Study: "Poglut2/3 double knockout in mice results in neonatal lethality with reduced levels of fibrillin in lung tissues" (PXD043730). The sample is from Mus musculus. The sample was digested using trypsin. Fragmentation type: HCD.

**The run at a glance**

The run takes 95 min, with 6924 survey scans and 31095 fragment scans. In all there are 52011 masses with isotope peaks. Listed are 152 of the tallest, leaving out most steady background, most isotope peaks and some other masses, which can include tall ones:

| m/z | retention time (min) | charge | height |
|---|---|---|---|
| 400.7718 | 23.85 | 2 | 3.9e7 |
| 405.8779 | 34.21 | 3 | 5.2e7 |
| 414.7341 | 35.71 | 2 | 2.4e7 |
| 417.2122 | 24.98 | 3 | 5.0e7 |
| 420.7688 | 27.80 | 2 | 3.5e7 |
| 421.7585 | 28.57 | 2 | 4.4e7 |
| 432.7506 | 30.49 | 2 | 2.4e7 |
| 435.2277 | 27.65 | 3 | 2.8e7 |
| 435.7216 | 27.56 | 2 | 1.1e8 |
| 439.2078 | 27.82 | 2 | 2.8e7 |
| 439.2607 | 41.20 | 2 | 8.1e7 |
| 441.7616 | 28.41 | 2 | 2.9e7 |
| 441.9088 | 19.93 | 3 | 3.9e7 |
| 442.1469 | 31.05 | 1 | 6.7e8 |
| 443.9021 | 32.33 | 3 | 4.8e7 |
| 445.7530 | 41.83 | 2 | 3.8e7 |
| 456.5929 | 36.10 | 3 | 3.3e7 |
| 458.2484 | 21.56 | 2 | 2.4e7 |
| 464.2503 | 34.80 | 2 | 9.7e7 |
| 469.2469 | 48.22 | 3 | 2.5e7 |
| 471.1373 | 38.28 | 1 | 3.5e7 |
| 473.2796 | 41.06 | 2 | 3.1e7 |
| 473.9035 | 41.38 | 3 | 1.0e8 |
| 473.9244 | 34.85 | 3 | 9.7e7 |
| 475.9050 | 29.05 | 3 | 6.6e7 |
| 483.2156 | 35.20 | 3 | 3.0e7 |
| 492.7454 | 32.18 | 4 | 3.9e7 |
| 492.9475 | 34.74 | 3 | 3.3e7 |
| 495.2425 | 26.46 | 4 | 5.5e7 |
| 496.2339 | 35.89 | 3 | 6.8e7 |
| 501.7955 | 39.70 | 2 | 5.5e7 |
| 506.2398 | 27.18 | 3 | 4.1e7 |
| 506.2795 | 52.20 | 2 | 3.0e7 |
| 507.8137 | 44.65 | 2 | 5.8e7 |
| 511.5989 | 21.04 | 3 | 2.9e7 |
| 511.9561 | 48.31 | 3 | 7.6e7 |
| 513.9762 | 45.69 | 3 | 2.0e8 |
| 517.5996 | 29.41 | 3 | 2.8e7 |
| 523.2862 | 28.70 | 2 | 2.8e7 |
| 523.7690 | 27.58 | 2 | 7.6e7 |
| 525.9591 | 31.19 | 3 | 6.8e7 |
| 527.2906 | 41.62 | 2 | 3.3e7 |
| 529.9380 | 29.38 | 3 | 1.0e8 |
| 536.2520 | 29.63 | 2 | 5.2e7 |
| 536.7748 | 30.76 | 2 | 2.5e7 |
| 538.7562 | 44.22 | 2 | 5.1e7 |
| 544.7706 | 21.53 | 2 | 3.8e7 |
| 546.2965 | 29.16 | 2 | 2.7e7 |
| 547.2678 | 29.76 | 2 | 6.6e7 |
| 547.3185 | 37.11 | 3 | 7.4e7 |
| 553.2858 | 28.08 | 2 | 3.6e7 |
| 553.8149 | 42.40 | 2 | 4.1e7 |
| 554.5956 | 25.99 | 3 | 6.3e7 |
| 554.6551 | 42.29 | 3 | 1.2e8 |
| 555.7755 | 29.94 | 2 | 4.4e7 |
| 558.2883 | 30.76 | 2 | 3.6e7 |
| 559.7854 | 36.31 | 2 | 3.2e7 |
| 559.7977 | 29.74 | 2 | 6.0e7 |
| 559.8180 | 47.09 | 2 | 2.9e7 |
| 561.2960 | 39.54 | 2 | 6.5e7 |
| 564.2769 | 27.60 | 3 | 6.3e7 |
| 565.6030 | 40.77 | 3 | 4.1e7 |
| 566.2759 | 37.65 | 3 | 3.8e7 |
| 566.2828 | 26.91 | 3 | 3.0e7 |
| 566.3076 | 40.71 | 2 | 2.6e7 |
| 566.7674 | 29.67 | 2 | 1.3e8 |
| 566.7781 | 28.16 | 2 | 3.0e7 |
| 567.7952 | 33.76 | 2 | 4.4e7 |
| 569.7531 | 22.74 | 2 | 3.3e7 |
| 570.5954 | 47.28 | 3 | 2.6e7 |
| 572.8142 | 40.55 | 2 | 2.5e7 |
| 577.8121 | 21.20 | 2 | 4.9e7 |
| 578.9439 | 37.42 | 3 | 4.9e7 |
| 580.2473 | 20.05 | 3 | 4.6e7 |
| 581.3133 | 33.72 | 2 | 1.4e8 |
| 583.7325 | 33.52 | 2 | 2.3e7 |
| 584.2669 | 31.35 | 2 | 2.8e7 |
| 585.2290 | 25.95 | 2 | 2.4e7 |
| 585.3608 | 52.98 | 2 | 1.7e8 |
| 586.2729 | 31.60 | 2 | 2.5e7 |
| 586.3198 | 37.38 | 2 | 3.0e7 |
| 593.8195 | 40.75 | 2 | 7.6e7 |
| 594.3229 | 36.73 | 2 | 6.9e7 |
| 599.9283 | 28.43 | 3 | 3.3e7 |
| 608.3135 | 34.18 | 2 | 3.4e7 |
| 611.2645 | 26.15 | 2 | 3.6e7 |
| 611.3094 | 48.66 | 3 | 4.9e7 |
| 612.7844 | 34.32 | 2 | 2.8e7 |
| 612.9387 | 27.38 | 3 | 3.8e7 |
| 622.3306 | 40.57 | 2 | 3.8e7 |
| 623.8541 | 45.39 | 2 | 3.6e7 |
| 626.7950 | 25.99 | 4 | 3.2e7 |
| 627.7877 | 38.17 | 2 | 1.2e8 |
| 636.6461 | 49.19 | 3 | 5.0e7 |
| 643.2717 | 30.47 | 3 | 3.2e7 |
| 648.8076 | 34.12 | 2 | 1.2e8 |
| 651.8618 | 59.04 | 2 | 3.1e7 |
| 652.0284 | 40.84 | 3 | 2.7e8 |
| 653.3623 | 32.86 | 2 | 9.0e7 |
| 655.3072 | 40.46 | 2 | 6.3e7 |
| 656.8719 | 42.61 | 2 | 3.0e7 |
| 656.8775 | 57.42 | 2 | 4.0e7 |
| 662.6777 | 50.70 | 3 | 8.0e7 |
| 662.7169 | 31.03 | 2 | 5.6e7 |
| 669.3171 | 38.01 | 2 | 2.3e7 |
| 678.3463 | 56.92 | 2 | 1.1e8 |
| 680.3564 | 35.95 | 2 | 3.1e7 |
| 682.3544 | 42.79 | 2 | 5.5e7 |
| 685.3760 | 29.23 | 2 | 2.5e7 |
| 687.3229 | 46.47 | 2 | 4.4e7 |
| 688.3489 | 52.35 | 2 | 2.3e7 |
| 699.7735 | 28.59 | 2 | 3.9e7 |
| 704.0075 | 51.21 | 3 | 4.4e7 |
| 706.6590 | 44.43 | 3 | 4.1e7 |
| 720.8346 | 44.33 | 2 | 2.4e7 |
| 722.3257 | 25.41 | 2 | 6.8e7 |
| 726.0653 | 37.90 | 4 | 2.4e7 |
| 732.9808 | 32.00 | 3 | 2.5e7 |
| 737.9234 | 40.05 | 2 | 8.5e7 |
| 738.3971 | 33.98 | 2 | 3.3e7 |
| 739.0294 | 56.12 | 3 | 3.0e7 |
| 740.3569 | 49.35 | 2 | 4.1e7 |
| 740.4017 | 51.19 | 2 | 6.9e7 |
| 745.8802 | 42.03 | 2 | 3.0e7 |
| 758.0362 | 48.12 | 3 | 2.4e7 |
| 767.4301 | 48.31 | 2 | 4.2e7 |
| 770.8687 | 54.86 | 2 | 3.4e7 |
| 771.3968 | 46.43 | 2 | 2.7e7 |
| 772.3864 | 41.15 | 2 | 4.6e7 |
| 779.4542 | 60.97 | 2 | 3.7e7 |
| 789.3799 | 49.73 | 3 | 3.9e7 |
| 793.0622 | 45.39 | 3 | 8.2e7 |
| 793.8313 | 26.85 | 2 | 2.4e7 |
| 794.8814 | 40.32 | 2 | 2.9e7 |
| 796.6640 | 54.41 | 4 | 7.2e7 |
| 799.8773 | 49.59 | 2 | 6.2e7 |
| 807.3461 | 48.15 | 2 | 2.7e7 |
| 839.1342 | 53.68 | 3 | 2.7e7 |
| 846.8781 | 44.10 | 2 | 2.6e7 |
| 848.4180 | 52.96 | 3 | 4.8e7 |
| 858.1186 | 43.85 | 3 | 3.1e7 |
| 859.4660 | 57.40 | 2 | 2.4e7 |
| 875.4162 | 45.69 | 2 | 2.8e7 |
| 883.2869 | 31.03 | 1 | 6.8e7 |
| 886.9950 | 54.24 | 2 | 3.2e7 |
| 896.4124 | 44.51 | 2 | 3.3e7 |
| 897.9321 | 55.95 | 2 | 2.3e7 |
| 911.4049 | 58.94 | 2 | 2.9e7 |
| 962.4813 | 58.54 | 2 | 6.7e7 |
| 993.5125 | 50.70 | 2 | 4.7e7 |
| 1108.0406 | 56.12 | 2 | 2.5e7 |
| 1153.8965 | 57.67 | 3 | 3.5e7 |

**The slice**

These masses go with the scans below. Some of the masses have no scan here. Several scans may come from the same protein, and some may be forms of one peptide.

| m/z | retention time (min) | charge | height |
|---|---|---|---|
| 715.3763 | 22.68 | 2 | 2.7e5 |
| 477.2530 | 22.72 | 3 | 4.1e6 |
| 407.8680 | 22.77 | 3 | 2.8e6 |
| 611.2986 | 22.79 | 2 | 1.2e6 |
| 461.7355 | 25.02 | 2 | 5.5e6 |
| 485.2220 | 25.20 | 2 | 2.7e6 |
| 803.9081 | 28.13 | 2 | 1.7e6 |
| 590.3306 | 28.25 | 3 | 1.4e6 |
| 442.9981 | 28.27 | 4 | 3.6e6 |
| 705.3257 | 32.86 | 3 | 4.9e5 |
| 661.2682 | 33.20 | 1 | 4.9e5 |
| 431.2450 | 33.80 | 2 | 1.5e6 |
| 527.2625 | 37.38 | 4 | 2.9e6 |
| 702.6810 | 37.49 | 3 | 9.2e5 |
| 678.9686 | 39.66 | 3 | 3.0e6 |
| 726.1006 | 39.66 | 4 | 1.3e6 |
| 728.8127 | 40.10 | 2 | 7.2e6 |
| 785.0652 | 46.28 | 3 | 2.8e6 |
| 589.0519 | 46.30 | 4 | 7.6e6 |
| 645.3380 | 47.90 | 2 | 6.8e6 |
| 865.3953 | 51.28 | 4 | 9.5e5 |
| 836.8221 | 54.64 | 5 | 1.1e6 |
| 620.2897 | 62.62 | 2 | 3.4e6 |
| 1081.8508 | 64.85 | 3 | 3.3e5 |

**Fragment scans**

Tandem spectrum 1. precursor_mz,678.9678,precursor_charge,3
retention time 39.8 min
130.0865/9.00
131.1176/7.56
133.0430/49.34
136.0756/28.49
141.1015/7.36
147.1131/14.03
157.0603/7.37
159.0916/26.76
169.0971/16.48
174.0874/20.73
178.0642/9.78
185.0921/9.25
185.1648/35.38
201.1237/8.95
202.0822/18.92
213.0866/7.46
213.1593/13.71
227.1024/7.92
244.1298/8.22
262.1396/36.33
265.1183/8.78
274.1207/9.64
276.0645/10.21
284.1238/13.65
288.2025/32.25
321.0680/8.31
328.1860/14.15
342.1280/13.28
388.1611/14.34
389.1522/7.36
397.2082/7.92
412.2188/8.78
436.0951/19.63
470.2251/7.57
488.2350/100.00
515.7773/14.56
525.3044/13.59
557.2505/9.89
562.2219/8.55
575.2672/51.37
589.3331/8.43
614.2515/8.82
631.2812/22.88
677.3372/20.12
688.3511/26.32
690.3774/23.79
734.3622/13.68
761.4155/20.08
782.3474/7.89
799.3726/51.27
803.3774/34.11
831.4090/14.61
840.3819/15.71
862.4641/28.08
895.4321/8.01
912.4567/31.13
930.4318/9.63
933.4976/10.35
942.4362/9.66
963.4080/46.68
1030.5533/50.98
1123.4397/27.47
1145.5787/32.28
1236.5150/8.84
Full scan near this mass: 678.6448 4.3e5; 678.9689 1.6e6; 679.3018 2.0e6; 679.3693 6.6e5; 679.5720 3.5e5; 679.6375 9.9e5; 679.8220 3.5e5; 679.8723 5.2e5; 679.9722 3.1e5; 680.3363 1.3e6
Peak annotations:
147.11: y1 +K
262.14: y2 +D
488.24: y4 +PE
575.27: y5 +S
688.35: y6 +L
803.38: y7 +D
963.41: y8 +C(cam)
1123.44: y9 +C(cam)
562.22: y9^2
1236.52: y10 +L
202.08: b2 +NS
388.16: b3 +W
631.28: b5 +KD
799.37: b7 +PA
912.46: b8 +L
130.09: y1-NH3
244.13: y2-H2O
470.23: y4-H2O
557.25: y5-H2O
614.25: b5-NH3
782.35: b7-NH3
895.43: b8-NH3
174.09: a2
141.10: int PA-CO
169.10: int PA
185.09: int SP
201.12: int LS
213.09: int DP
227.10: int PE
274.12: int SW
276.06: int C(cam)D
284.12: int DPA
321.07: int C(cam)C(cam)
342.13: int PED
397.21: int DPAL
412.22: int KDPA
436.10: int C(cam)C(cam)D
133.04: C(cam) immonium
159.09: W immonium
Candidates, best first: {"NSWKDPALC(cam)C(cam)DLSPEDK": 0.99}
Source protein: Extracellular matrix protein 1 (Ecm1, Q61508)

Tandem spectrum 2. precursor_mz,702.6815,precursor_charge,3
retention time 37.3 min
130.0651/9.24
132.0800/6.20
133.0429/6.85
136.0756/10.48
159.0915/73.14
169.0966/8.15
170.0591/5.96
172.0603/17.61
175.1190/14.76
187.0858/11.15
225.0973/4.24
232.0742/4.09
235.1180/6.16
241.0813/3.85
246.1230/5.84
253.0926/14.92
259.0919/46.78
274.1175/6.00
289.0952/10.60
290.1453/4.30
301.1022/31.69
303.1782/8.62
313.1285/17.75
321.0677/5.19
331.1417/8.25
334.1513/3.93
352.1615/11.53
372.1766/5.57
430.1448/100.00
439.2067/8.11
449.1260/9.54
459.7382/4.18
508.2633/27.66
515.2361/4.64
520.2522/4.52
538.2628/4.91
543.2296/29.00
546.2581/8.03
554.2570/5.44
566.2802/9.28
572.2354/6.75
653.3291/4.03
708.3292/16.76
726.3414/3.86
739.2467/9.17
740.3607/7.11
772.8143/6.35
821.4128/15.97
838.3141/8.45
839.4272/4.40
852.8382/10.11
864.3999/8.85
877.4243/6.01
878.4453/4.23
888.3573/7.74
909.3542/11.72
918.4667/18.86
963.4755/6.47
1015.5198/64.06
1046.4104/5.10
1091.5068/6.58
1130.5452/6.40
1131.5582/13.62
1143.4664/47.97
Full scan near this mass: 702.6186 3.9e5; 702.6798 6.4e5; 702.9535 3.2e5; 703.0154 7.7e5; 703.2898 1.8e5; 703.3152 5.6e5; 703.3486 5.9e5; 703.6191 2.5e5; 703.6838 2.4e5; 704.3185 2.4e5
Peak annotations:
175.12: y1 +R
303.18: y2 +Q
708.33: y5 +FEE
821.41: y6 +L
918.47: y7 +P
459.74: y7^2
1015.52: y8 +P
508.26: y8^2
1130.55: y9 +D
352.16: b3 +VDH
538.26: b5 +SV
726.34: b7 +TS
839.43: b8 +L
1091.51: b10 +HD
546.26: b10^2
334.15: b3-H2O
520.25: b5-H2O
Candidates, best first: {"VDHSVTSLHDPPLFEEQR": 0.99}
Source protein: Extracellular matrix protein 1 (Ecm1, Q61508)
Likely also present: GSWAC(cam)C(cam)QLPHAVC(cam)C(cam)EDR, 3+, precursor 702.62. Ions: y2 290.15, b3 331.14, y5 739.25, y6 838.31, y7 909.35, y8 1046.41, y9 1143.47

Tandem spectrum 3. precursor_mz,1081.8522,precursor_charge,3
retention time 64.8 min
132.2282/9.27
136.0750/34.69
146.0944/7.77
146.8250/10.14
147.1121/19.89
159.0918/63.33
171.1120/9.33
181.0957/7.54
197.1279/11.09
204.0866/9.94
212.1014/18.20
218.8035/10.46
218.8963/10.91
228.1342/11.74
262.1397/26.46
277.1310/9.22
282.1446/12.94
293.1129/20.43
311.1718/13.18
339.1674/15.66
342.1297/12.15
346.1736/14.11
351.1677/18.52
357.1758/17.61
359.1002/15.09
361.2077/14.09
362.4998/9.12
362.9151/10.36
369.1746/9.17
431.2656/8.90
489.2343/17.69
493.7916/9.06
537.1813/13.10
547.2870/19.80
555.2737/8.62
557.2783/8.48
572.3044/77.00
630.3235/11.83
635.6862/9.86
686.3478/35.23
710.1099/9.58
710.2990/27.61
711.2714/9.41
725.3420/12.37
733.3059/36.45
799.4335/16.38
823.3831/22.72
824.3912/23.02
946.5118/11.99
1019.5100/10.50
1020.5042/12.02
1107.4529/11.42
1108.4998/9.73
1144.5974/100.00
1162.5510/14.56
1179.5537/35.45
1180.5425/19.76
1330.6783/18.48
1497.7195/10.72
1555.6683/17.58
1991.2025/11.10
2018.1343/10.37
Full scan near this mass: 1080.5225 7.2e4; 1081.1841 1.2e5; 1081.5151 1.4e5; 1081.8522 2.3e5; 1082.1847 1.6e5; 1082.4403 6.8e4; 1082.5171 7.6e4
Peak annotations:
147.11: y1 +K
262.14: y2 +D
361.21: y3 +V
572.30: y5 +PN
686.35: y6 +N
799.43: y7 +L
1144.60: y10 +PTF
1330.68: y11 +W
357.18: b3 +EVQ
725.34: b7
1179.55: b11
555.27: y5-NH3
339.17: b3-H2O
197.13: int PV
212.10: int NP
228.13: int VQ
282.14: int PPS
293.11: int YE
311.17: int PNV
342.13: int PED
346.17: int PTF
369.17: int PPSS
489.23: int PVYE
537.18: int YEED
733.31: int PVYEED
136.08: Y immonium
159.09: W immonium
Candidates, best first: {"EVQPPSSPEDIPVYEEDWPTFLNPNVDK at M+2": 0.90}
Source protein: Extracellular matrix protein 1 (Ecm1, Q61508)

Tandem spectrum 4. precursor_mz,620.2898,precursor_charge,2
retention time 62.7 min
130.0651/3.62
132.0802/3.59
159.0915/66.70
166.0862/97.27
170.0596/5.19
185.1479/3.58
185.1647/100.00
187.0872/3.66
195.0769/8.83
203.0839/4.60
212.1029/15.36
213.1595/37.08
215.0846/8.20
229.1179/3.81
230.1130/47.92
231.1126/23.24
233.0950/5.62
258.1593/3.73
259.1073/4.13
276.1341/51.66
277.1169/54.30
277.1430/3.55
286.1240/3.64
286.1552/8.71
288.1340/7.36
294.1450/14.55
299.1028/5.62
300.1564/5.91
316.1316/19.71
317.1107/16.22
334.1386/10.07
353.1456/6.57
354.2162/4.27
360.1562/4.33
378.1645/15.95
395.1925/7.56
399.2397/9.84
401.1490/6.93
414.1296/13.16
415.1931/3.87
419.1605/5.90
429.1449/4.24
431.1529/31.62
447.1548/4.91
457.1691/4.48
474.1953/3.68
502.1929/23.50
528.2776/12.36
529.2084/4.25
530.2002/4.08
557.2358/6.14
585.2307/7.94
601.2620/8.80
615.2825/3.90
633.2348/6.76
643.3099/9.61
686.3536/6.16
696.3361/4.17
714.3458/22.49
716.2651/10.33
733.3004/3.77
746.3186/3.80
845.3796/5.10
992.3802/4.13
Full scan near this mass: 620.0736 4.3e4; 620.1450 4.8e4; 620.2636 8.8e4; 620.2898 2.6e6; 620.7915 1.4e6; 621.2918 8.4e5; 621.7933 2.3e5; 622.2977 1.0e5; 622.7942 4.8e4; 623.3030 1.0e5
Peak annotations:
166.09: y1 +F
294.15: y2 +Q
395.19: y3 +T
213.16: b2 +LV
399.24: b3 +W
528.28: b4 +E
643.31: b5 +D
714.35: b6 +A
845.38: b7 +M
276.13: y2-H2O
277.12: y2-NH3
378.16: y3-NH3
696.34: b6-H2O
185.16: a2
686.35: a6
203.08: int AM
212.10: int TQ-H2O
215.08: int MT-H2O
230.11: int TQ
233.10: int MT
258.16: int VW-CO
286.16: int VW
288.13: int WE-CO
316.13: int WE
419.16: int DAMT
431.15: int WED
447.15: int EDAM
502.19: int WEDA
159.09: W immonium
Candidates, best first: {"LVWEDAMTQF": 0.99}
Source protein: Extracellular matrix protein 1 (Ecm1, Q61508)

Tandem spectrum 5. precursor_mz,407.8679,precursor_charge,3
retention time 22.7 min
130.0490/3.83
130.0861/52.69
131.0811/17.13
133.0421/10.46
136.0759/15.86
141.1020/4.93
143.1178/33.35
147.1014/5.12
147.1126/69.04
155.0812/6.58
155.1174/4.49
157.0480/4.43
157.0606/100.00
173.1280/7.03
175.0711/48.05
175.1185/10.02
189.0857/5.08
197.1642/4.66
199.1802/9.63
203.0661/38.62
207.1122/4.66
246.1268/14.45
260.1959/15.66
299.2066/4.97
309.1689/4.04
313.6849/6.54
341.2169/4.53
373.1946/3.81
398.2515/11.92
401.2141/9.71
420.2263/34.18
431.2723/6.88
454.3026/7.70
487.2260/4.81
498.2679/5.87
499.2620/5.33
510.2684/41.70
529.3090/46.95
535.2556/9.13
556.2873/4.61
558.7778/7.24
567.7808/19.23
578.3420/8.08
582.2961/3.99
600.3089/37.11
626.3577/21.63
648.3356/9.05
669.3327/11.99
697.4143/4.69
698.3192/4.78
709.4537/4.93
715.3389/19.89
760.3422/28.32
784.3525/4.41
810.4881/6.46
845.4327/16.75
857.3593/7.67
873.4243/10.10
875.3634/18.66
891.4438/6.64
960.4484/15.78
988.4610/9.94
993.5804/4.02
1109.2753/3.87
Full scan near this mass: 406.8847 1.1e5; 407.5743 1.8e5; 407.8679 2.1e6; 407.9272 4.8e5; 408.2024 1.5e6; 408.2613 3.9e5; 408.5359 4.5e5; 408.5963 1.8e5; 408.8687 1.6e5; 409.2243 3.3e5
Peak annotations:
147.11: y1 +K
260.20: y2 +L
420.23: y3 +C(cam)
535.26: y4 +D
648.34: y5 +L
510.27: y8^2 +TNR
567.78: y9^2 +D
203.07: b2 +SD
130.09: y1-NH3
558.78: y9-H2O^2
669.33: b6-H2O
784.35: b7-H2O
175.07: a2
487.23: int DTNR
499.26: int NRLD
133.04: C(cam) immonium
Candidates, best first: {"SDTNRLDC(cam)LK": 0.99}
Source protein: Extracellular matrix protein 1 (Ecm1, Q61508)

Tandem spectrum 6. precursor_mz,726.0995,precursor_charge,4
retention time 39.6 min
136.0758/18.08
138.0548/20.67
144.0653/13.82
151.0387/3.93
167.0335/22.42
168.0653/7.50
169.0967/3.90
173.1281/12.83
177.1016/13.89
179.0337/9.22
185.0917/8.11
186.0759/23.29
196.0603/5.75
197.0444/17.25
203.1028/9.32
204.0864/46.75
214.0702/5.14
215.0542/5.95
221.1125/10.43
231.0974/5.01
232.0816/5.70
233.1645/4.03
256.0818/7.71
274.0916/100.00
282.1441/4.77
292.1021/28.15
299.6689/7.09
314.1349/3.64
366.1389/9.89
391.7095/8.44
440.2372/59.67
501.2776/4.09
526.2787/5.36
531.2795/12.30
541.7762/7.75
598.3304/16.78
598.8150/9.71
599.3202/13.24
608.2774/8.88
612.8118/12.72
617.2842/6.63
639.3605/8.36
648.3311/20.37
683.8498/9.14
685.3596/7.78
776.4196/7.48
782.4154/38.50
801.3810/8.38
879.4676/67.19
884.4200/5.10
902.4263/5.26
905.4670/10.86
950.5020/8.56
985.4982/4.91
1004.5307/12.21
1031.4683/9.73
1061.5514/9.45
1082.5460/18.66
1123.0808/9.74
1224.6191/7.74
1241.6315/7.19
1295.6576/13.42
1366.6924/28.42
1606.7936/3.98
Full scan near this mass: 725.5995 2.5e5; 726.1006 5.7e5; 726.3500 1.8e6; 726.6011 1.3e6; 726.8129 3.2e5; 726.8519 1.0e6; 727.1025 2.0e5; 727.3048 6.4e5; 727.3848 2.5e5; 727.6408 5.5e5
Peak annotations:
501.28: y4
598.33: y5 +P
299.67: y5^2
685.36: y6 +S
782.42: y7 +P
391.71: y7^2
879.47: y8 +P
440.24: y8^2
950.50: y9 +A
1241.63: y12 +GYA
1606.79: y15 +HEV
526.28: b4
639.36: b5 +L
776.42: b6 +H
905.47: b7 +E
1004.53: b8 +V
1061.55: b9 +G
531.28: b9^2
1224.62: b10 +Y
612.81: b10^2
1295.66: b11 +A
648.33: b11^2
1366.69: b12 +A
683.85: b12^2
985.50: b18^2
233.16: a2
138.05: HexNAc fragment oxonium
144.07: HexNAc fragment oxonium
168.07: HexNAc-2H2O oxonium
186.08: HexNAc-H2O oxonium
204.09: HexNAc oxonium
274.09: NeuAc-H2O oxonium
292.10: NeuAc oxonium
366.14: HexHexNAc oxonium
1123.08: Y0^2
169.10: int AP
185.09: int PS
282.14: int PPS
136.08: Y immonium
Candidates, best first: {"LFQHLHEVGYAAPPSPPQTR with O-linked sugar of composition HexNAc1Hex1NeuAc1 (+656.228 Da) (unlocalised)": 0.90}
Source protein: Extracellular matrix protein 1 (Ecm1, Q61508)

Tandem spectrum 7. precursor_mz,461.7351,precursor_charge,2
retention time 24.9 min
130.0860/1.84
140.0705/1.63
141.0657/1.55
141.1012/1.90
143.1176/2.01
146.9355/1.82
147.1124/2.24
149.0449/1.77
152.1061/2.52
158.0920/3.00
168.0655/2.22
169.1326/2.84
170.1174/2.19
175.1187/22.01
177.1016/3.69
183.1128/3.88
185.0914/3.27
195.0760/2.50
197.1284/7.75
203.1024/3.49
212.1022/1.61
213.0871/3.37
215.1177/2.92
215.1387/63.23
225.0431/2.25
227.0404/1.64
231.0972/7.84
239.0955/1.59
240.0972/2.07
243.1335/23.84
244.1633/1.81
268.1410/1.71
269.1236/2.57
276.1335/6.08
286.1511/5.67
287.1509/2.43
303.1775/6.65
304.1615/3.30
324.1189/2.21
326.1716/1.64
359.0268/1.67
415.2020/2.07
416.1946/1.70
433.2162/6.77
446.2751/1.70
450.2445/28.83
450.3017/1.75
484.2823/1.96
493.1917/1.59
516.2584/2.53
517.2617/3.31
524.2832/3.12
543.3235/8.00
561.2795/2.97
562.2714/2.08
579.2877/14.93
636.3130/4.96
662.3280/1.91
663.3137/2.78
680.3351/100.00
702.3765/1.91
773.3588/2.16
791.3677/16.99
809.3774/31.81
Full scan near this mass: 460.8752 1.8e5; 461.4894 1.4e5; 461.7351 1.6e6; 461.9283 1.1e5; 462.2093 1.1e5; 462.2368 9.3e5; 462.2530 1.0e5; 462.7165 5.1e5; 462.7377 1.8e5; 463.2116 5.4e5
Peak annotations:
175.12: y1 +R
303.18: y2 +Q
450.24: y3 +F
579.29: y4 +E
680.34: y5 +T
809.38: y6 +E
243.13: b2 +LE
158.09: y1-NH3
286.15: y2-NH3
433.22: y3-NH3
561.28: y4-H2O
662.33: y5-H2O
663.31: y5-NH3
791.37: y6-H2O
326.17: b3-H2O
215.14: a2
203.10: int ET-CO
213.09: int ET-H2O
231.10: int ET
276.13: int FQ
Candidates, best first: {"LETEFQR": 0.99}
Source protein: Extracellular matrix protein 1 (Ecm1, Q61508)

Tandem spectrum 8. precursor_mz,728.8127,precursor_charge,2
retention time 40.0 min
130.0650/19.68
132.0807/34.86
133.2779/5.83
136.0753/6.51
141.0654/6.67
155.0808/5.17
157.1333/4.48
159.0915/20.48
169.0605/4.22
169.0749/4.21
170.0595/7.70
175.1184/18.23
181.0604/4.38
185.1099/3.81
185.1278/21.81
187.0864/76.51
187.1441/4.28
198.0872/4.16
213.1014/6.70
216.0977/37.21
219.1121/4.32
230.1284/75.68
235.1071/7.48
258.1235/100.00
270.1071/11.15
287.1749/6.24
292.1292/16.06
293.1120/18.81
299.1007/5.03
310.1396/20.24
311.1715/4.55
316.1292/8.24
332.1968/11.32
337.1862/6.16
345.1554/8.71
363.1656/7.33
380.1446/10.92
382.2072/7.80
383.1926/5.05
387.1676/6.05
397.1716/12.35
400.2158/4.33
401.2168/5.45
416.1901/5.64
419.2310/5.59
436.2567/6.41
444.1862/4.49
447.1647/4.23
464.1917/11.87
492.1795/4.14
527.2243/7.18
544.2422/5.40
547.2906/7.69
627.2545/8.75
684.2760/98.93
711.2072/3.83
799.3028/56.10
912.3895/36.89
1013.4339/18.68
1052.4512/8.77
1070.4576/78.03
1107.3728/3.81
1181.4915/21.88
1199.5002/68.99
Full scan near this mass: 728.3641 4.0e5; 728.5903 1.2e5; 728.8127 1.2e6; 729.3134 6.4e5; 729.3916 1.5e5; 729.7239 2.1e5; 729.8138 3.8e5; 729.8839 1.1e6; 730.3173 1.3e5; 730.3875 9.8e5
Peak annotations:
175.12: y1 +R
464.19: y3 +C(cam)E
627.25: y4 +Y
684.28: y5 +G
799.30: y6 +D
912.39: y7 +L
1013.43: y8 +T
1070.46: y9 +G
1199.50: y10 +E
258.12: b2 +AW
387.17: b3 +E
444.19: b4 +G
447.16: y3-NH3
1052.45: y9-H2O
1181.49: y10-H2O
527.22: b5-H2O
230.13: a2
416.19: a4
316.13: int WE
136.08: Y immonium
159.09: W immonium
Candidates, best first: {"AWEGTLDGYC(cam)ER": 0.99}
Source protein: Extracellular matrix protein 1 (Ecm1, Q61508)

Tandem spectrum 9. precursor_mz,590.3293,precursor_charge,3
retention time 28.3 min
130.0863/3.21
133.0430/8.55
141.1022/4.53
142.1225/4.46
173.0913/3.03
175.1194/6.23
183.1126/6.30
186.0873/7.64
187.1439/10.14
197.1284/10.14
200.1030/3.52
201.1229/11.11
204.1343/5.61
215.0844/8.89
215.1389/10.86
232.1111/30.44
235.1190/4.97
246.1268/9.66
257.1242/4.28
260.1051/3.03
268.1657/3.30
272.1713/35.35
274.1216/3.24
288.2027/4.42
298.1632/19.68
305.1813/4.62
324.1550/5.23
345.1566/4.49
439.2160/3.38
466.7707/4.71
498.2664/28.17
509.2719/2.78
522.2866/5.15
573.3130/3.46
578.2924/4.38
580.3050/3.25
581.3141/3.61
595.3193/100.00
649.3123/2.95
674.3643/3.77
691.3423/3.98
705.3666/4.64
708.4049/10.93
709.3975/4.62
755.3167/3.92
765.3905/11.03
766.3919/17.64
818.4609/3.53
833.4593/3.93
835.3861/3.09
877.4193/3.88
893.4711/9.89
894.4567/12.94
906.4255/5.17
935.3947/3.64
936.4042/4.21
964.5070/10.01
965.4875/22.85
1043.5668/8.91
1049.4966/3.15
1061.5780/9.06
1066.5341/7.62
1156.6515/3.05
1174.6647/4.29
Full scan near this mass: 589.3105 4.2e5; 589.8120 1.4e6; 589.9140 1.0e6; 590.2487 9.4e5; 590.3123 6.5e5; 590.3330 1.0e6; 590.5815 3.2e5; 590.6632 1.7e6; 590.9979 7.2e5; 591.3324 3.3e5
Peak annotations:
175.12: y1 +R
272.17: y2 +P
498.27: y4 +PE
595.32: y5 +P
298.16: y5^2
708.40: y6 +L
893.47: y8 +GQ
964.51: y9 +A
1061.58: b10
1174.66: b11 +L
578.29: y5-NH3
818.46: y7-H2O
581.31: y11-NH3^2
573.31: b5-H2O
674.36: b6-H2O
1043.57: b10-H2O
522.29: b10-H2O^2
1156.65: b11-H2O
201.12: a2
186.09: int GQ
187.14: int TL-CO
197.13: int TL-H2O
215.14: int TL
235.12: int PH
257.12: int AGQ
324.16: int PPE
Candidates, best first: {"EVKPHTLAGQLPPEPR": 0.90}
Source protein: Extracellular matrix protein 1 (Ecm1, Q61508)

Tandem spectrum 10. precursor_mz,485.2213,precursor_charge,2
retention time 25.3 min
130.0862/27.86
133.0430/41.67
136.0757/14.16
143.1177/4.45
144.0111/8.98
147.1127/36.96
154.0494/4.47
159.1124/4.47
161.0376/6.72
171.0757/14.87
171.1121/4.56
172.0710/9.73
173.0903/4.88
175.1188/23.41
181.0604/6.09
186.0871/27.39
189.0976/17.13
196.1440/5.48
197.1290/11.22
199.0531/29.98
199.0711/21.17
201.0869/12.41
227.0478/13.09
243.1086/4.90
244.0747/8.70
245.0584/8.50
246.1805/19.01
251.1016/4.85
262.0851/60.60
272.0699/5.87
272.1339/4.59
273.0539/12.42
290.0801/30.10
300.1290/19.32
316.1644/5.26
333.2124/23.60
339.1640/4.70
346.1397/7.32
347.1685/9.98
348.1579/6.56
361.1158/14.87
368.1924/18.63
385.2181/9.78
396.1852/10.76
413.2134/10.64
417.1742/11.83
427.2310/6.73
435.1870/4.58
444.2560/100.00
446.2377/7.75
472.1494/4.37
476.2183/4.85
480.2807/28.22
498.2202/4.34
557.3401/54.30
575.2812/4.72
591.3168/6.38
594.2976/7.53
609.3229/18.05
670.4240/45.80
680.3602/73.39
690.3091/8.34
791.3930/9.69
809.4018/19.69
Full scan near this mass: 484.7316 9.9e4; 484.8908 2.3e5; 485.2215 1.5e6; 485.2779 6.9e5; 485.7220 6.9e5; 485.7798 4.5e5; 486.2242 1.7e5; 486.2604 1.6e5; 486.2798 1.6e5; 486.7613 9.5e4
Peak annotations:
147.11: y1 +K
246.18: y2 +V
333.21: y3 +S
480.28: y4 +F
609.32: y5 +E
680.36: y6 +A
809.40: y7 +E
290.08: b2 +C(cam)E
361.12: b3 +A
130.09: y1-NH3
591.32: y5-H2O
791.39: y7-H2O
272.07: b2-H2O
472.15: b4-H2O
133.04: a1
262.09: a2
476.22: parent-H2O^2
435.19: int AEFS
Candidates, best first: {"C(cam)EAEFSVK": 0.99}
Source protein: Extracellular matrix protein 1 (Ecm1, Q61508)

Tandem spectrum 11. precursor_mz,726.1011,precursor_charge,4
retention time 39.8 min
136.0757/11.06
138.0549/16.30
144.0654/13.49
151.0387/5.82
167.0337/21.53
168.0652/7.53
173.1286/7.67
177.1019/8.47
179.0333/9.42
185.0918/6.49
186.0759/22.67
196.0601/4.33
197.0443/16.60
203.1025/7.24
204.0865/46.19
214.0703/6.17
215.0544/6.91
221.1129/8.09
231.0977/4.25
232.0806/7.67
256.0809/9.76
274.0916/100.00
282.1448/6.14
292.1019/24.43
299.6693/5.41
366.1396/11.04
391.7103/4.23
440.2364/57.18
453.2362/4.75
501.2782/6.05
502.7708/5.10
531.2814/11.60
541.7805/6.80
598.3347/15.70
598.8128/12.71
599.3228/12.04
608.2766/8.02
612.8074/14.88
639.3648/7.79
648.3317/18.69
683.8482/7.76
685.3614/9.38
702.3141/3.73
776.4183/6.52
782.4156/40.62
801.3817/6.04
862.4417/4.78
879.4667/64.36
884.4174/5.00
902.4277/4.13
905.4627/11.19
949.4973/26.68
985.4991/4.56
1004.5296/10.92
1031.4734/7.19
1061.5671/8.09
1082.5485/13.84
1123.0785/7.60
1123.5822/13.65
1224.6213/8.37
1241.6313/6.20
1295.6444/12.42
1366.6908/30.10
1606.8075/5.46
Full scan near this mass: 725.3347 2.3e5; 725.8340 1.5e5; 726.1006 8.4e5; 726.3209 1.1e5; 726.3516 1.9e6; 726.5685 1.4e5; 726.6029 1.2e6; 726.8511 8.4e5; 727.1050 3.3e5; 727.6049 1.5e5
Peak annotations:
501.28: y4
598.33: y5 +P
299.67: y5^2
685.36: y6 +S
782.42: y7 +P
391.71: y7^2
879.47: y8 +P
440.24: y8^2
1241.63: y12
1606.81: y15 +HEV
639.36: b5
776.42: b6 +H
905.46: b7 +E
453.24: b7^2
1004.53: b8 +V
502.77: b8^2
1061.57: b9 +G
531.28: b9^2
1224.62: b10 +Y
612.81: b10^2
1295.64: b11 +A
648.33: b11^2
1366.69: b12 +A
683.85: b12^2
985.50: b18^2
862.44: y8-NH3
138.05: HexNAc fragment oxonium
144.07: HexNAc fragment oxonium
168.07: HexNAc-2H2O oxonium
186.08: HexNAc-H2O oxonium
204.09: HexNAc oxonium
274.09: NeuAc-H2O oxonium
292.10: NeuAc oxonium
366.14: HexHexNAc oxonium
1123.08: Y0^2
185.09: int PS
282.14: int PPS
136.08: Y immonium
1123.58: Y0^2 M+1
Candidates, best first: {"LFQHLHEVGYAAPPSPPQTR and O-linked sugar of composition HexNAc1Hex1NeuAc1 (+656.228 Da), position not fixed by the fragments": 0.90}
Source protein: Extracellular matrix protein 1 (Ecm1, Q61508)

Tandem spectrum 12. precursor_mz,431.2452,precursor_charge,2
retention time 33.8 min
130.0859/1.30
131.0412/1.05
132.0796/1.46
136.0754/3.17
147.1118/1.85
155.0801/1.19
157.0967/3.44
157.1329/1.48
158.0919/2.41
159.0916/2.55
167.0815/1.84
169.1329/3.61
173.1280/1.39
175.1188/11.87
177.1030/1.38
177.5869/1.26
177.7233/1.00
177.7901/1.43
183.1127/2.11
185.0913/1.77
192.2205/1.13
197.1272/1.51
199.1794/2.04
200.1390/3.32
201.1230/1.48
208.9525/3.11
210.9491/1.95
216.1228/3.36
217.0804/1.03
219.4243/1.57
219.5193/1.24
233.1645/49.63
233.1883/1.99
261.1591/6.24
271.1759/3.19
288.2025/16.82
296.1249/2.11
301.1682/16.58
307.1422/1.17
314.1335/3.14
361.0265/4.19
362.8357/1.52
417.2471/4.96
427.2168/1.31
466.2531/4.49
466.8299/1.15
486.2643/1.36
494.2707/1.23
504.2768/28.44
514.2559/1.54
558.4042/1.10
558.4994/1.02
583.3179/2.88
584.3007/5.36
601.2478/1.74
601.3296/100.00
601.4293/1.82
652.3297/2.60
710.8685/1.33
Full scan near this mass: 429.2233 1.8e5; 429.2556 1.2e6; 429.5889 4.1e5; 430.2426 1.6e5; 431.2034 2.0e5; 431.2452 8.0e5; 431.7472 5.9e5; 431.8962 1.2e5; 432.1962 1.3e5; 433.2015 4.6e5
Peak annotations:
175.12: y1 +R
288.20: y2 +L
417.25: y3 +E
504.28: y4 +S
601.33: y5 +P
301.17: y5^2
261.16: b2 +FL
158.09: y1-NH3
271.18: y2-NH3
486.26: y4-H2O
583.32: y5-H2O
584.30: y5-NH3
233.16: a2
157.10: int PS-CO
167.08: int PS-H2O
185.09: int PS
217.08: int SE
296.12: int PSE-H2O
314.13: int PSE
427.22: int LPSE
Candidates, best first: {"FLPSELR": 0.99}
Source protein: Talin-1 (Tln1, P26039)

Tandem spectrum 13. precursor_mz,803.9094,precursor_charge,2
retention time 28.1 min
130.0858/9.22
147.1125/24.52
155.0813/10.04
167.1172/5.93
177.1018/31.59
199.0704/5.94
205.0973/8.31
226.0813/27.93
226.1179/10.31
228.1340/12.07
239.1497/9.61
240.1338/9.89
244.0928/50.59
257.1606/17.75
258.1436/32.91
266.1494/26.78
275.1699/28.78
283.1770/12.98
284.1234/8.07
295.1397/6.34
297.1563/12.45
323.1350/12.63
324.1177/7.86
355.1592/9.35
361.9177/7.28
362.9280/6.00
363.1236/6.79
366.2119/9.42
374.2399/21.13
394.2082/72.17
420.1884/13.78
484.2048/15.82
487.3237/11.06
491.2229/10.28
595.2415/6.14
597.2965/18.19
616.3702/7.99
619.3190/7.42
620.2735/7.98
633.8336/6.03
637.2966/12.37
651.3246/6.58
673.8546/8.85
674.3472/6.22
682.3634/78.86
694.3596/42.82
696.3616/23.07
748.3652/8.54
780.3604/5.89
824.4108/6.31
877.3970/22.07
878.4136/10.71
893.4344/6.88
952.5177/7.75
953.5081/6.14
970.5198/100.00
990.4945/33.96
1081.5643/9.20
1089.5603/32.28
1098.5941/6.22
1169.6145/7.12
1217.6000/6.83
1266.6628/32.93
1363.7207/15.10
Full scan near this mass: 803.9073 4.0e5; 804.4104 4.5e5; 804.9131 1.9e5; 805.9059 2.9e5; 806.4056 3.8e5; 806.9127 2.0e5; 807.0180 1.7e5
Peak annotations:
147.11: y1 +K
275.17: y2 +Q
374.24: y3 +V
487.32: y4 +I
616.37: y5 +E
970.52: y8 +PQE
1169.61: y10 +AQ
1266.66: y11 +P
633.83: y11^2
1363.72: y12 +P
682.36: y12^2
244.09: b2 +EN
637.30: b6
130.09: y1-NH3
257.16: y2-H2O
258.14: y2-NH3
952.52: y8-H2O
673.85: y12-NH3^2
226.08: b2-H2O
323.14: b3-H2O
324.12: b3-NH3
420.19: b4-H2O
491.22: b5-H2O
620.27: b6-NH3
226.12: int QP
228.13: int VQ
266.15: int PPA
297.16: int PAQ
355.16: int PQE
394.21: int PPAQ
484.20: int PQEE
619.32: int PPAQPQ
Candidates, best first: {"ENPPAQPQEEIVQK": 0.99}
Source protein: a variant or close relative of Extracellular matrix protein 1 (Ecm1, Q61508)

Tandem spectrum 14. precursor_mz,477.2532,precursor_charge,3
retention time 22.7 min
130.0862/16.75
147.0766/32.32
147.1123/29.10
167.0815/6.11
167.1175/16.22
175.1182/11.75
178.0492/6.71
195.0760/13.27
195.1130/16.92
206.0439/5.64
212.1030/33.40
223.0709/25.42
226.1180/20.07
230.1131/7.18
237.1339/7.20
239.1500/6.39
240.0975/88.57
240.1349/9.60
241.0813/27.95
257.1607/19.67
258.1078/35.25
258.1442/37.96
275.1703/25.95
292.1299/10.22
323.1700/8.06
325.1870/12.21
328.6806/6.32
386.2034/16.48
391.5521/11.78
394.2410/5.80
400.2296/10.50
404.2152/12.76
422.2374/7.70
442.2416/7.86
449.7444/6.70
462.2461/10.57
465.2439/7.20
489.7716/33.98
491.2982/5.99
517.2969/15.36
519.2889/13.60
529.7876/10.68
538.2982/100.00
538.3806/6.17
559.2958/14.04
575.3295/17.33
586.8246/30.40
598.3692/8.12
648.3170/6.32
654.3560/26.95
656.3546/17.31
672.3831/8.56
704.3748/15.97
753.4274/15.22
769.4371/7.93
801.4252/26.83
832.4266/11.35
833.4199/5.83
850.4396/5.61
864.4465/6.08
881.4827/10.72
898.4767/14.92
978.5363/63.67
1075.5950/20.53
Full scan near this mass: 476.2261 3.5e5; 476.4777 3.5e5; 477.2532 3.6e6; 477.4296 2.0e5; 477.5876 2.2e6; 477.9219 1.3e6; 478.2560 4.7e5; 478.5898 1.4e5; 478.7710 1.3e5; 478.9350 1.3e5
Peak annotations:
147.11: y1 +K
275.17: y2 +Q
404.22: y3 +E
517.30: y4 +I
654.36: y5 +H
753.43: y6 +V
881.48: y7 +Q
978.54: y8 +P
489.77: y8^2
1075.60: y9 +P
538.30: y9^2
586.82: y10^2 +P
391.55: y10^3
258.11: b2 +EQ
130.09: y1-NH3
257.16: y2-H2O
258.14: y2-NH3
386.20: y3-H2O
529.79: y9-NH3^2
240.10: b2-H2O
241.08: b2-NH3
230.11: a2
167.12: int PP-CO
195.11: int PP
226.12: int QP
237.13: int VH
323.17: int QPP
325.19: int PQV
422.24: int PPQV
462.25: int PQVH
519.29: int PPPQV
559.30: int PPQVH
575.33: int PQVHI
656.35: int PPPQVH
672.38: int PPQVHI
704.37: int PQVHIE
Candidates, best first: {"EQPPPQVHIEQK": 0.99}
Source protein: Extracellular matrix protein 1 (Ecm1, Q61508)

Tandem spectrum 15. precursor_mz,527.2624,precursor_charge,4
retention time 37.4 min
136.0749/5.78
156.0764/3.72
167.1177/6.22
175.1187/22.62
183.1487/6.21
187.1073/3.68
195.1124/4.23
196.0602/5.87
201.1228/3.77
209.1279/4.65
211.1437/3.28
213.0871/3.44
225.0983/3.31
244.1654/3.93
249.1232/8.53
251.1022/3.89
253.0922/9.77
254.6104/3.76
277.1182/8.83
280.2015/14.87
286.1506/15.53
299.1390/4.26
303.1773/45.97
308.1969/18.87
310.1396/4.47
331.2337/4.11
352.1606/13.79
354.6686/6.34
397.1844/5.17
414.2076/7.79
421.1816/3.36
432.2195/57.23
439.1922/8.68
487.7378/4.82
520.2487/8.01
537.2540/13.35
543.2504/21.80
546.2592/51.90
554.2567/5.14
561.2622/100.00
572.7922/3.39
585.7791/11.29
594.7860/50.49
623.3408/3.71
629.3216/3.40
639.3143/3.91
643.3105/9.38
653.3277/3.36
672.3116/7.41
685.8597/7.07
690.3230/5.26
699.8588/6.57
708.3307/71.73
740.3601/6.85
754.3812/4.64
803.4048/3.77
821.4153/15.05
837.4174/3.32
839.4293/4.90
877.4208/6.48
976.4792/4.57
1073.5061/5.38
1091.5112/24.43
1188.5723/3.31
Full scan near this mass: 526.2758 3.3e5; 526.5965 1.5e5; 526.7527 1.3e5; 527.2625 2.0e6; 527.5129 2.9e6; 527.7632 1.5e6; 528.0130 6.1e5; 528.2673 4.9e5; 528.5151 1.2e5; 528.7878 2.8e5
The same neutral mass as scan 2, in a different charge state and at about the same time. Shared peaks include that scan's b3, b8, b10, b10^2, y1, y2, y5 and y6.
Peak annotations:
175.12: y1 +R
303.18: y2 +Q
432.22: y3 +E
561.26: y4 +E
708.33: y5 +F
354.67: y5^2
821.42: y6 +L
352.16: b3 +VDH
439.19: b4 +S
639.31: b6 +VT
839.43: b8 +SL
976.48: b9 +H
1091.51: b10 +D
546.26: b10^2
1188.57: b11 +P
594.79: b11^2
643.31: b12^2 +P
699.86: b13^2 +L
286.15: y2-NH3
414.21: y3-H2O
543.25: y4-H2O
690.32: y5-H2O
803.40: y6-H2O
421.18: b4-H2O
520.25: b5-H2O
1073.51: b10-H2O
537.25: b10-H2O^2
585.78: b11-H2O^2
187.11: a2
167.12: int PP-CO
183.15: int PL-CO
195.11: int PP
201.12: int VT
211.14: int PL
213.09: int DP
225.10: int HS
249.12: int FE-CO
253.09: int DH
277.12: int FE
308.20: int PPL
310.14: int DPP
Candidates, best first: {"VDHSVTSLHDPPLFEEQR": 0.99}
Source protein: Extracellular matrix protein 1 (Ecm1, Q61508)

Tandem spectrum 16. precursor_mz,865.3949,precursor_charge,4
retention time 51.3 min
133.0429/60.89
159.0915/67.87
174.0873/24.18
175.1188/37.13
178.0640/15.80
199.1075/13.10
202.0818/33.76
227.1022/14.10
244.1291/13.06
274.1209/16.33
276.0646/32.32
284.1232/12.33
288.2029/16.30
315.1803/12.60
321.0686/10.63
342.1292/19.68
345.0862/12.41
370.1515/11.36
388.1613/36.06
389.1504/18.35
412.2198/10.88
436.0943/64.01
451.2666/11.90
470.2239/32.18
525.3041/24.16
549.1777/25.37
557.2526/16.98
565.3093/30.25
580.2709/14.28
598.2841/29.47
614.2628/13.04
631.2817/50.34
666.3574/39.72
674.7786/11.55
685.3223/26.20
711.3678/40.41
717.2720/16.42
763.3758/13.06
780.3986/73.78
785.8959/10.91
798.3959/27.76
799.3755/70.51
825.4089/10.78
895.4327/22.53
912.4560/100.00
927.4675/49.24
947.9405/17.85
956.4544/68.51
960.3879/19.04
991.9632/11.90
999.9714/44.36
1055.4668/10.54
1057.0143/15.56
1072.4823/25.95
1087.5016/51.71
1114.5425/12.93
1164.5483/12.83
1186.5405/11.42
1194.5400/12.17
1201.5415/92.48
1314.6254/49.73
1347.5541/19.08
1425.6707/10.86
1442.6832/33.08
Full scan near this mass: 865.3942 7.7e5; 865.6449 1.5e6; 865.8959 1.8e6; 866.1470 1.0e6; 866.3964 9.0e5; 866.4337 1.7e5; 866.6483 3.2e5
Relative to scan 1, the neutral mass is about 1423.67 Da heavier. Recurring here: that scan's b2, b3, b5, b7 and b8.
Peak annotations:
175.12: y1 +R
288.20: y2 +L
451.27: y3 +Y
565.31: y4 +N
666.36: y5 +T
780.40: y6 +N
927.47: y7 +F
1087.50: y8 +C(cam)
1201.54: y9 +N
1314.63: y10 +I
1442.68: y11 +Q
785.90: y12^2 +K
956.45: y15^2 +PED
999.97: y16^2 +S
202.08: b2 +NS
388.16: b3 +W
631.28: b5 +KD
799.38: b7 +PA
912.46: b8 +L
1072.48: b9 +C(cam)
1347.55: b11 +C(cam)D
1186.54: b20^2
763.38: y6-NH3
947.94: y15-NH3^2
370.15: b3-H2O
614.26: b5-NH3
895.43: b8-NH3
1055.47: b9-NH3
174.09: a2
199.11: int PE-CO
227.10: int PE
244.13: int KD
274.12: int SW
276.06: int C(cam)D
284.12: int DPA
315.18: int WK
321.07: int C(cam)C(cam)
342.13: int PED
389.15: int C(cam)DL
412.22: int KDPA
436.09: int C(cam)C(cam)D
470.22: int PEDK
549.18: int LC(cam)C(cam)D
598.28: int PEDKQ
711.37: int PEDKQI
717.27: int PALC(cam)C(cam)D
133.04: C(cam) immonium
159.09: W immonium
Candidates, best first: {"NSWKDPALC(cam)C(cam)DLSPEDKQINC(cam)FNTNYLR": 0.99}
Source protein: Extracellular matrix protein 1 (Ecm1, Q61508)

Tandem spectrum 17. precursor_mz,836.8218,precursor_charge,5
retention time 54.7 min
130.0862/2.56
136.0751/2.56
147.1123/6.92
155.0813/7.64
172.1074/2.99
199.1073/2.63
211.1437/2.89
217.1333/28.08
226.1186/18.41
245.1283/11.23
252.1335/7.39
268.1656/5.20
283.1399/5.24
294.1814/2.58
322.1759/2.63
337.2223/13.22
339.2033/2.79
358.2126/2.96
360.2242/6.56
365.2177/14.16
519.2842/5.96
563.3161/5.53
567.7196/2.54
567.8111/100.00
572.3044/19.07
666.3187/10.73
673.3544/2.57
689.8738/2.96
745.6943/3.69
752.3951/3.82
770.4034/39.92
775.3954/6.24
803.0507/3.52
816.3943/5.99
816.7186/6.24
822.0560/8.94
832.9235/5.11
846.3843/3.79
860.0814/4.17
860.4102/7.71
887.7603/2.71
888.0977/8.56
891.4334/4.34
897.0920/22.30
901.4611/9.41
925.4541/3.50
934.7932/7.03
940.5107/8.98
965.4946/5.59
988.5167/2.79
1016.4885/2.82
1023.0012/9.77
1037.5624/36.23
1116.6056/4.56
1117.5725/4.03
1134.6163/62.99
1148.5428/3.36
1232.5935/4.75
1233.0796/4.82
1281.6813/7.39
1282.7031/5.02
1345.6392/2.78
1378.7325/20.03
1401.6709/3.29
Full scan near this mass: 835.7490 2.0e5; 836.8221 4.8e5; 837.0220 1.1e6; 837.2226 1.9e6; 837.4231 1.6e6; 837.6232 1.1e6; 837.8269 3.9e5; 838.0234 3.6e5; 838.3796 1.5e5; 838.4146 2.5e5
Peak annotations:
147.11: y1 +K
360.22: y3 +NV
572.30: y5 +PD
673.35: y6 +T
770.40: y7 +P
940.51: y9 +GL
1037.56: y10 +P
519.28: y10^2
1134.62: y11 +P
567.81: y11^2
1281.68: y12 +F
1378.73: y13 +P
689.87: y13^2
666.32: b6
832.92: b14^2
901.46: b15^2 +H
965.49: b16^2 +Q
1023.00: b17^2 +N(deam)
803.05: b21^3
1232.59: b22^2 +G
822.06: b22^3
897.09: b24^3 +PQ
1401.67: b25^2 +L
934.79: b25^3
130.09: y1-NH3
752.40: y7-H2O
1116.61: y11-H2O
1117.57: y11-NH3
925.45: b8-NH3
155.08: int GP
199.11: int PT
211.14: int LP
217.13: int PF-CO
226.12: int PQ
245.13: int PF
252.13: int PPG
268.17: int PGL
283.14: int GPQ
339.20: int PQL
358.21: int LPF
365.22: int PPGL
563.32: int PPGLPT
136.08: Y immonium
Candidates, best first: {"EAPRPDYLLRPC(cam)PVHQN(deam)GMSSGPQLPFPPGLPTPDNVK": 0.90}
Source protein: Extracellular matrix protein 1 (Ecm1, Q61508)

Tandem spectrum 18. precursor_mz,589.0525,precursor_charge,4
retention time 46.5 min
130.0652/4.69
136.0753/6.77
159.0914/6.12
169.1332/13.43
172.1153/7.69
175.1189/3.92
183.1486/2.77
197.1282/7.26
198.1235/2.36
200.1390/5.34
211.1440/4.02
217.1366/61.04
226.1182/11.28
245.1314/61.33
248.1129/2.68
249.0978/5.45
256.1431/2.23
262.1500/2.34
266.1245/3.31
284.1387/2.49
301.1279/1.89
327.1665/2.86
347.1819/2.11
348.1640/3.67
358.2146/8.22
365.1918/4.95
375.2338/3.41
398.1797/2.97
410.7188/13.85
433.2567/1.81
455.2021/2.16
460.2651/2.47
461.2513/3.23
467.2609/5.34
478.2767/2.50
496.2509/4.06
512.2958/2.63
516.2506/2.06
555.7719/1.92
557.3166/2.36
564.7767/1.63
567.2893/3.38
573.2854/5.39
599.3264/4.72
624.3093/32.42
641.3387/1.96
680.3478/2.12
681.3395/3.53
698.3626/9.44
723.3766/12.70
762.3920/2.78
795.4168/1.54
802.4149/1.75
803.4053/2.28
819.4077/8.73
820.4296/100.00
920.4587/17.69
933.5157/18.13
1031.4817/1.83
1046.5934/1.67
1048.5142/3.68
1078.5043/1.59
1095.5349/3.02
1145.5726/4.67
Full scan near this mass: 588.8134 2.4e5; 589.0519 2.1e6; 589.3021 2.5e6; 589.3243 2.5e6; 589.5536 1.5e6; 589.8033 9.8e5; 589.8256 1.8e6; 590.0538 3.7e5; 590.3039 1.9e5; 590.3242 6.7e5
Peak annotations:
175.12: y1 +R
262.15: y2 +S
375.23: y3 +L
512.30: y4 +H
599.33: y5 +S
762.39: y6 +Y
819.41: y7 +G
920.46: y8 +T
1048.51: y9 +Q
1145.57: y10 +P
573.29: y10^2
266.12: b2 +QH
365.19: b3 +V
478.28: b4 +I
641.34: b5 +Y
698.36: b6 +G
795.42: b7 +P
1095.53: b9 +WN
1031.48: y9-NH3
516.25: y9-NH3^2
564.78: y10-NH3^2
248.11: b2-H2O
249.10: b2-NH3
347.18: b3-H2O
348.16: b3-NH3
460.27: b4-H2O
461.25: b4-NH3
624.31: b5-NH3
680.35: b6-H2O
681.34: b6-NH3
1078.50: b9-NH3
327.17: int PQT
398.18: int PWN
455.20: int GPWN
136.08: Y immonium
159.09: W immonium
Candidates, best first: {"QHVIYGPWNLPQTGYSHLSR": 0.99}
Source protein: Extracellular matrix protein 1 (Ecm1, Q61508)

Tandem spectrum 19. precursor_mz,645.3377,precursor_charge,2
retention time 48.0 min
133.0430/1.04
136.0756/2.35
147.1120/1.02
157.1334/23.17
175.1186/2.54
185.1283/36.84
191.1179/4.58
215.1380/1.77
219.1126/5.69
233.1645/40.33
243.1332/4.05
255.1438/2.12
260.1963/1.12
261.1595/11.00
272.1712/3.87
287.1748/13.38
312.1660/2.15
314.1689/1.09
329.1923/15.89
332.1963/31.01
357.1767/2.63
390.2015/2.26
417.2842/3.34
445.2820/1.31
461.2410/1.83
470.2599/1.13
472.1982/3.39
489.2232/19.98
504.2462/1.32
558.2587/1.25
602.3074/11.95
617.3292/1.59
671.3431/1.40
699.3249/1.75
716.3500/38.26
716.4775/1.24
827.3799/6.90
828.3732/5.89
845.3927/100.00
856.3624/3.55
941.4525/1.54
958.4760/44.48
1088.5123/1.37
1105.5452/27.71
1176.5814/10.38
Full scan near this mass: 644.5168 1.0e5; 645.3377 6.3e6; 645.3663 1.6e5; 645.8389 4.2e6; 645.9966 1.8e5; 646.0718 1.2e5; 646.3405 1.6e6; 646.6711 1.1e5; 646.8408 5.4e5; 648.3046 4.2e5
Peak annotations:
175.12: y1 +R
272.17: y2 +P
329.19: y3 +G
489.22: y4 +C(cam)
602.31: y5 +L
716.35: y6 +N
845.39: y7 +E
958.48: y8 +I
1105.55: y9 +F
1176.58: y10 +A
185.13: b2 +LA
332.20: b3 +F
445.28: b4 +I
255.14: y2-NH3
312.17: y3-NH3
472.20: y4-NH3
699.32: y6-NH3
827.38: y7-H2O
828.37: y7-NH3
941.45: y8-NH3
1088.51: y9-NH3
671.34: b6-NH3
157.13: a2
417.28: a4
191.12: int AF-CO
215.14: int IE-CO
219.11: int AF
233.16: int FI-CO
243.13: int IE
261.16: int FI
357.18: int IEN
390.20: int FIE
461.24: int AFIE
470.26: int IENL
504.25: int FIEN
133.04: C(cam) immonium
Candidates, best first: {"LAFIENLC(cam)GPR": 0.99}
Source protein: Extracellular matrix protein 1 (Ecm1, Q61508)

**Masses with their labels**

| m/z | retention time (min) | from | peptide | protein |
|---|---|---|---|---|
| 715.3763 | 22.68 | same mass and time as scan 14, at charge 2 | EQPPPQVHIEQK | Ecm1 |
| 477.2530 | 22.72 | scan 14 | EQPPPQVHIEQK | Ecm1 |
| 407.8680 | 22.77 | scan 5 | SDTNRLDC(cam)LK | Ecm1 |
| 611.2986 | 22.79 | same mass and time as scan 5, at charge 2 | SDTNRLDC(cam)LK | Ecm1 |
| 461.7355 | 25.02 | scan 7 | LETEFQR | Ecm1 |
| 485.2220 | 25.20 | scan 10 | C(cam)EAEFSVK | Ecm1 |
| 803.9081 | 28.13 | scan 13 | ENPPAQPQEEIVQK | a variant or close relative of Ecm1 |
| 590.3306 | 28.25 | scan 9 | EVKPHTLAGQLPPEPR | Ecm1 |
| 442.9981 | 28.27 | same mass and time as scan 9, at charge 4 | EVKPHTLAGQLPPEPR | Ecm1 |
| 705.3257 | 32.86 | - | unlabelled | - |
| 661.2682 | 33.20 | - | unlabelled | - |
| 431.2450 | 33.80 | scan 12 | FLPSELR | Tln1 |
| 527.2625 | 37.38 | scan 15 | VDHSVTSLHDPPLFEEQR | Ecm1 |
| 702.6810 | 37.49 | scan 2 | VDHSVTSLHDPPLFEEQR | Ecm1 |
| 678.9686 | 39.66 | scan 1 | NSWKDPALC(cam)C(cam)DLSPEDK | Ecm1 |
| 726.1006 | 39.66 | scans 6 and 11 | LFQHLHEVGYAAPPSPPQTR with O-linked sugar of composition HexNAc1Hex1NeuAc1 (+656.228 Da) (unlocalised) | Ecm1 |
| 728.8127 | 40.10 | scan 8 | AWEGTLDGYC(cam)ER | Ecm1 |
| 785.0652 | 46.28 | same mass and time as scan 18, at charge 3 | QHVIYGPWNLPQTGYSHLSR | Ecm1 |
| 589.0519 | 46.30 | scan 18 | QHVIYGPWNLPQTGYSHLSR | Ecm1 |
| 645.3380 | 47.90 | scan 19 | LAFIENLC(cam)GPR | Ecm1 |
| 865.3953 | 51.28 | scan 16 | NSWKDPALC(cam)C(cam)DLSPEDKQINC(cam)FNTNYLR | Ecm1 |
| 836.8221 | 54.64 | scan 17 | EAPRPDYLLRPC(cam)PVHQN(deam)GMSSGPQLPFPPGLPTPDNVK | Ecm1 |
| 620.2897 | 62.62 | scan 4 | LVWEDAMTQF | Ecm1 |
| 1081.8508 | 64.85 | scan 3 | EVQPPSSPEDIPVYEEDWPTFLNPNVDK at M+2 | Ecm1 |

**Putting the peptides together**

- Scans 1, 2, 3, 4, 5, 6, 7, 8, 9, 10, 11, 13, 14, 15, 16, 17, 18 and 19: 16 peptides of Extracellular matrix protein 1 (Ecm1, Q61508) or of its close relatives.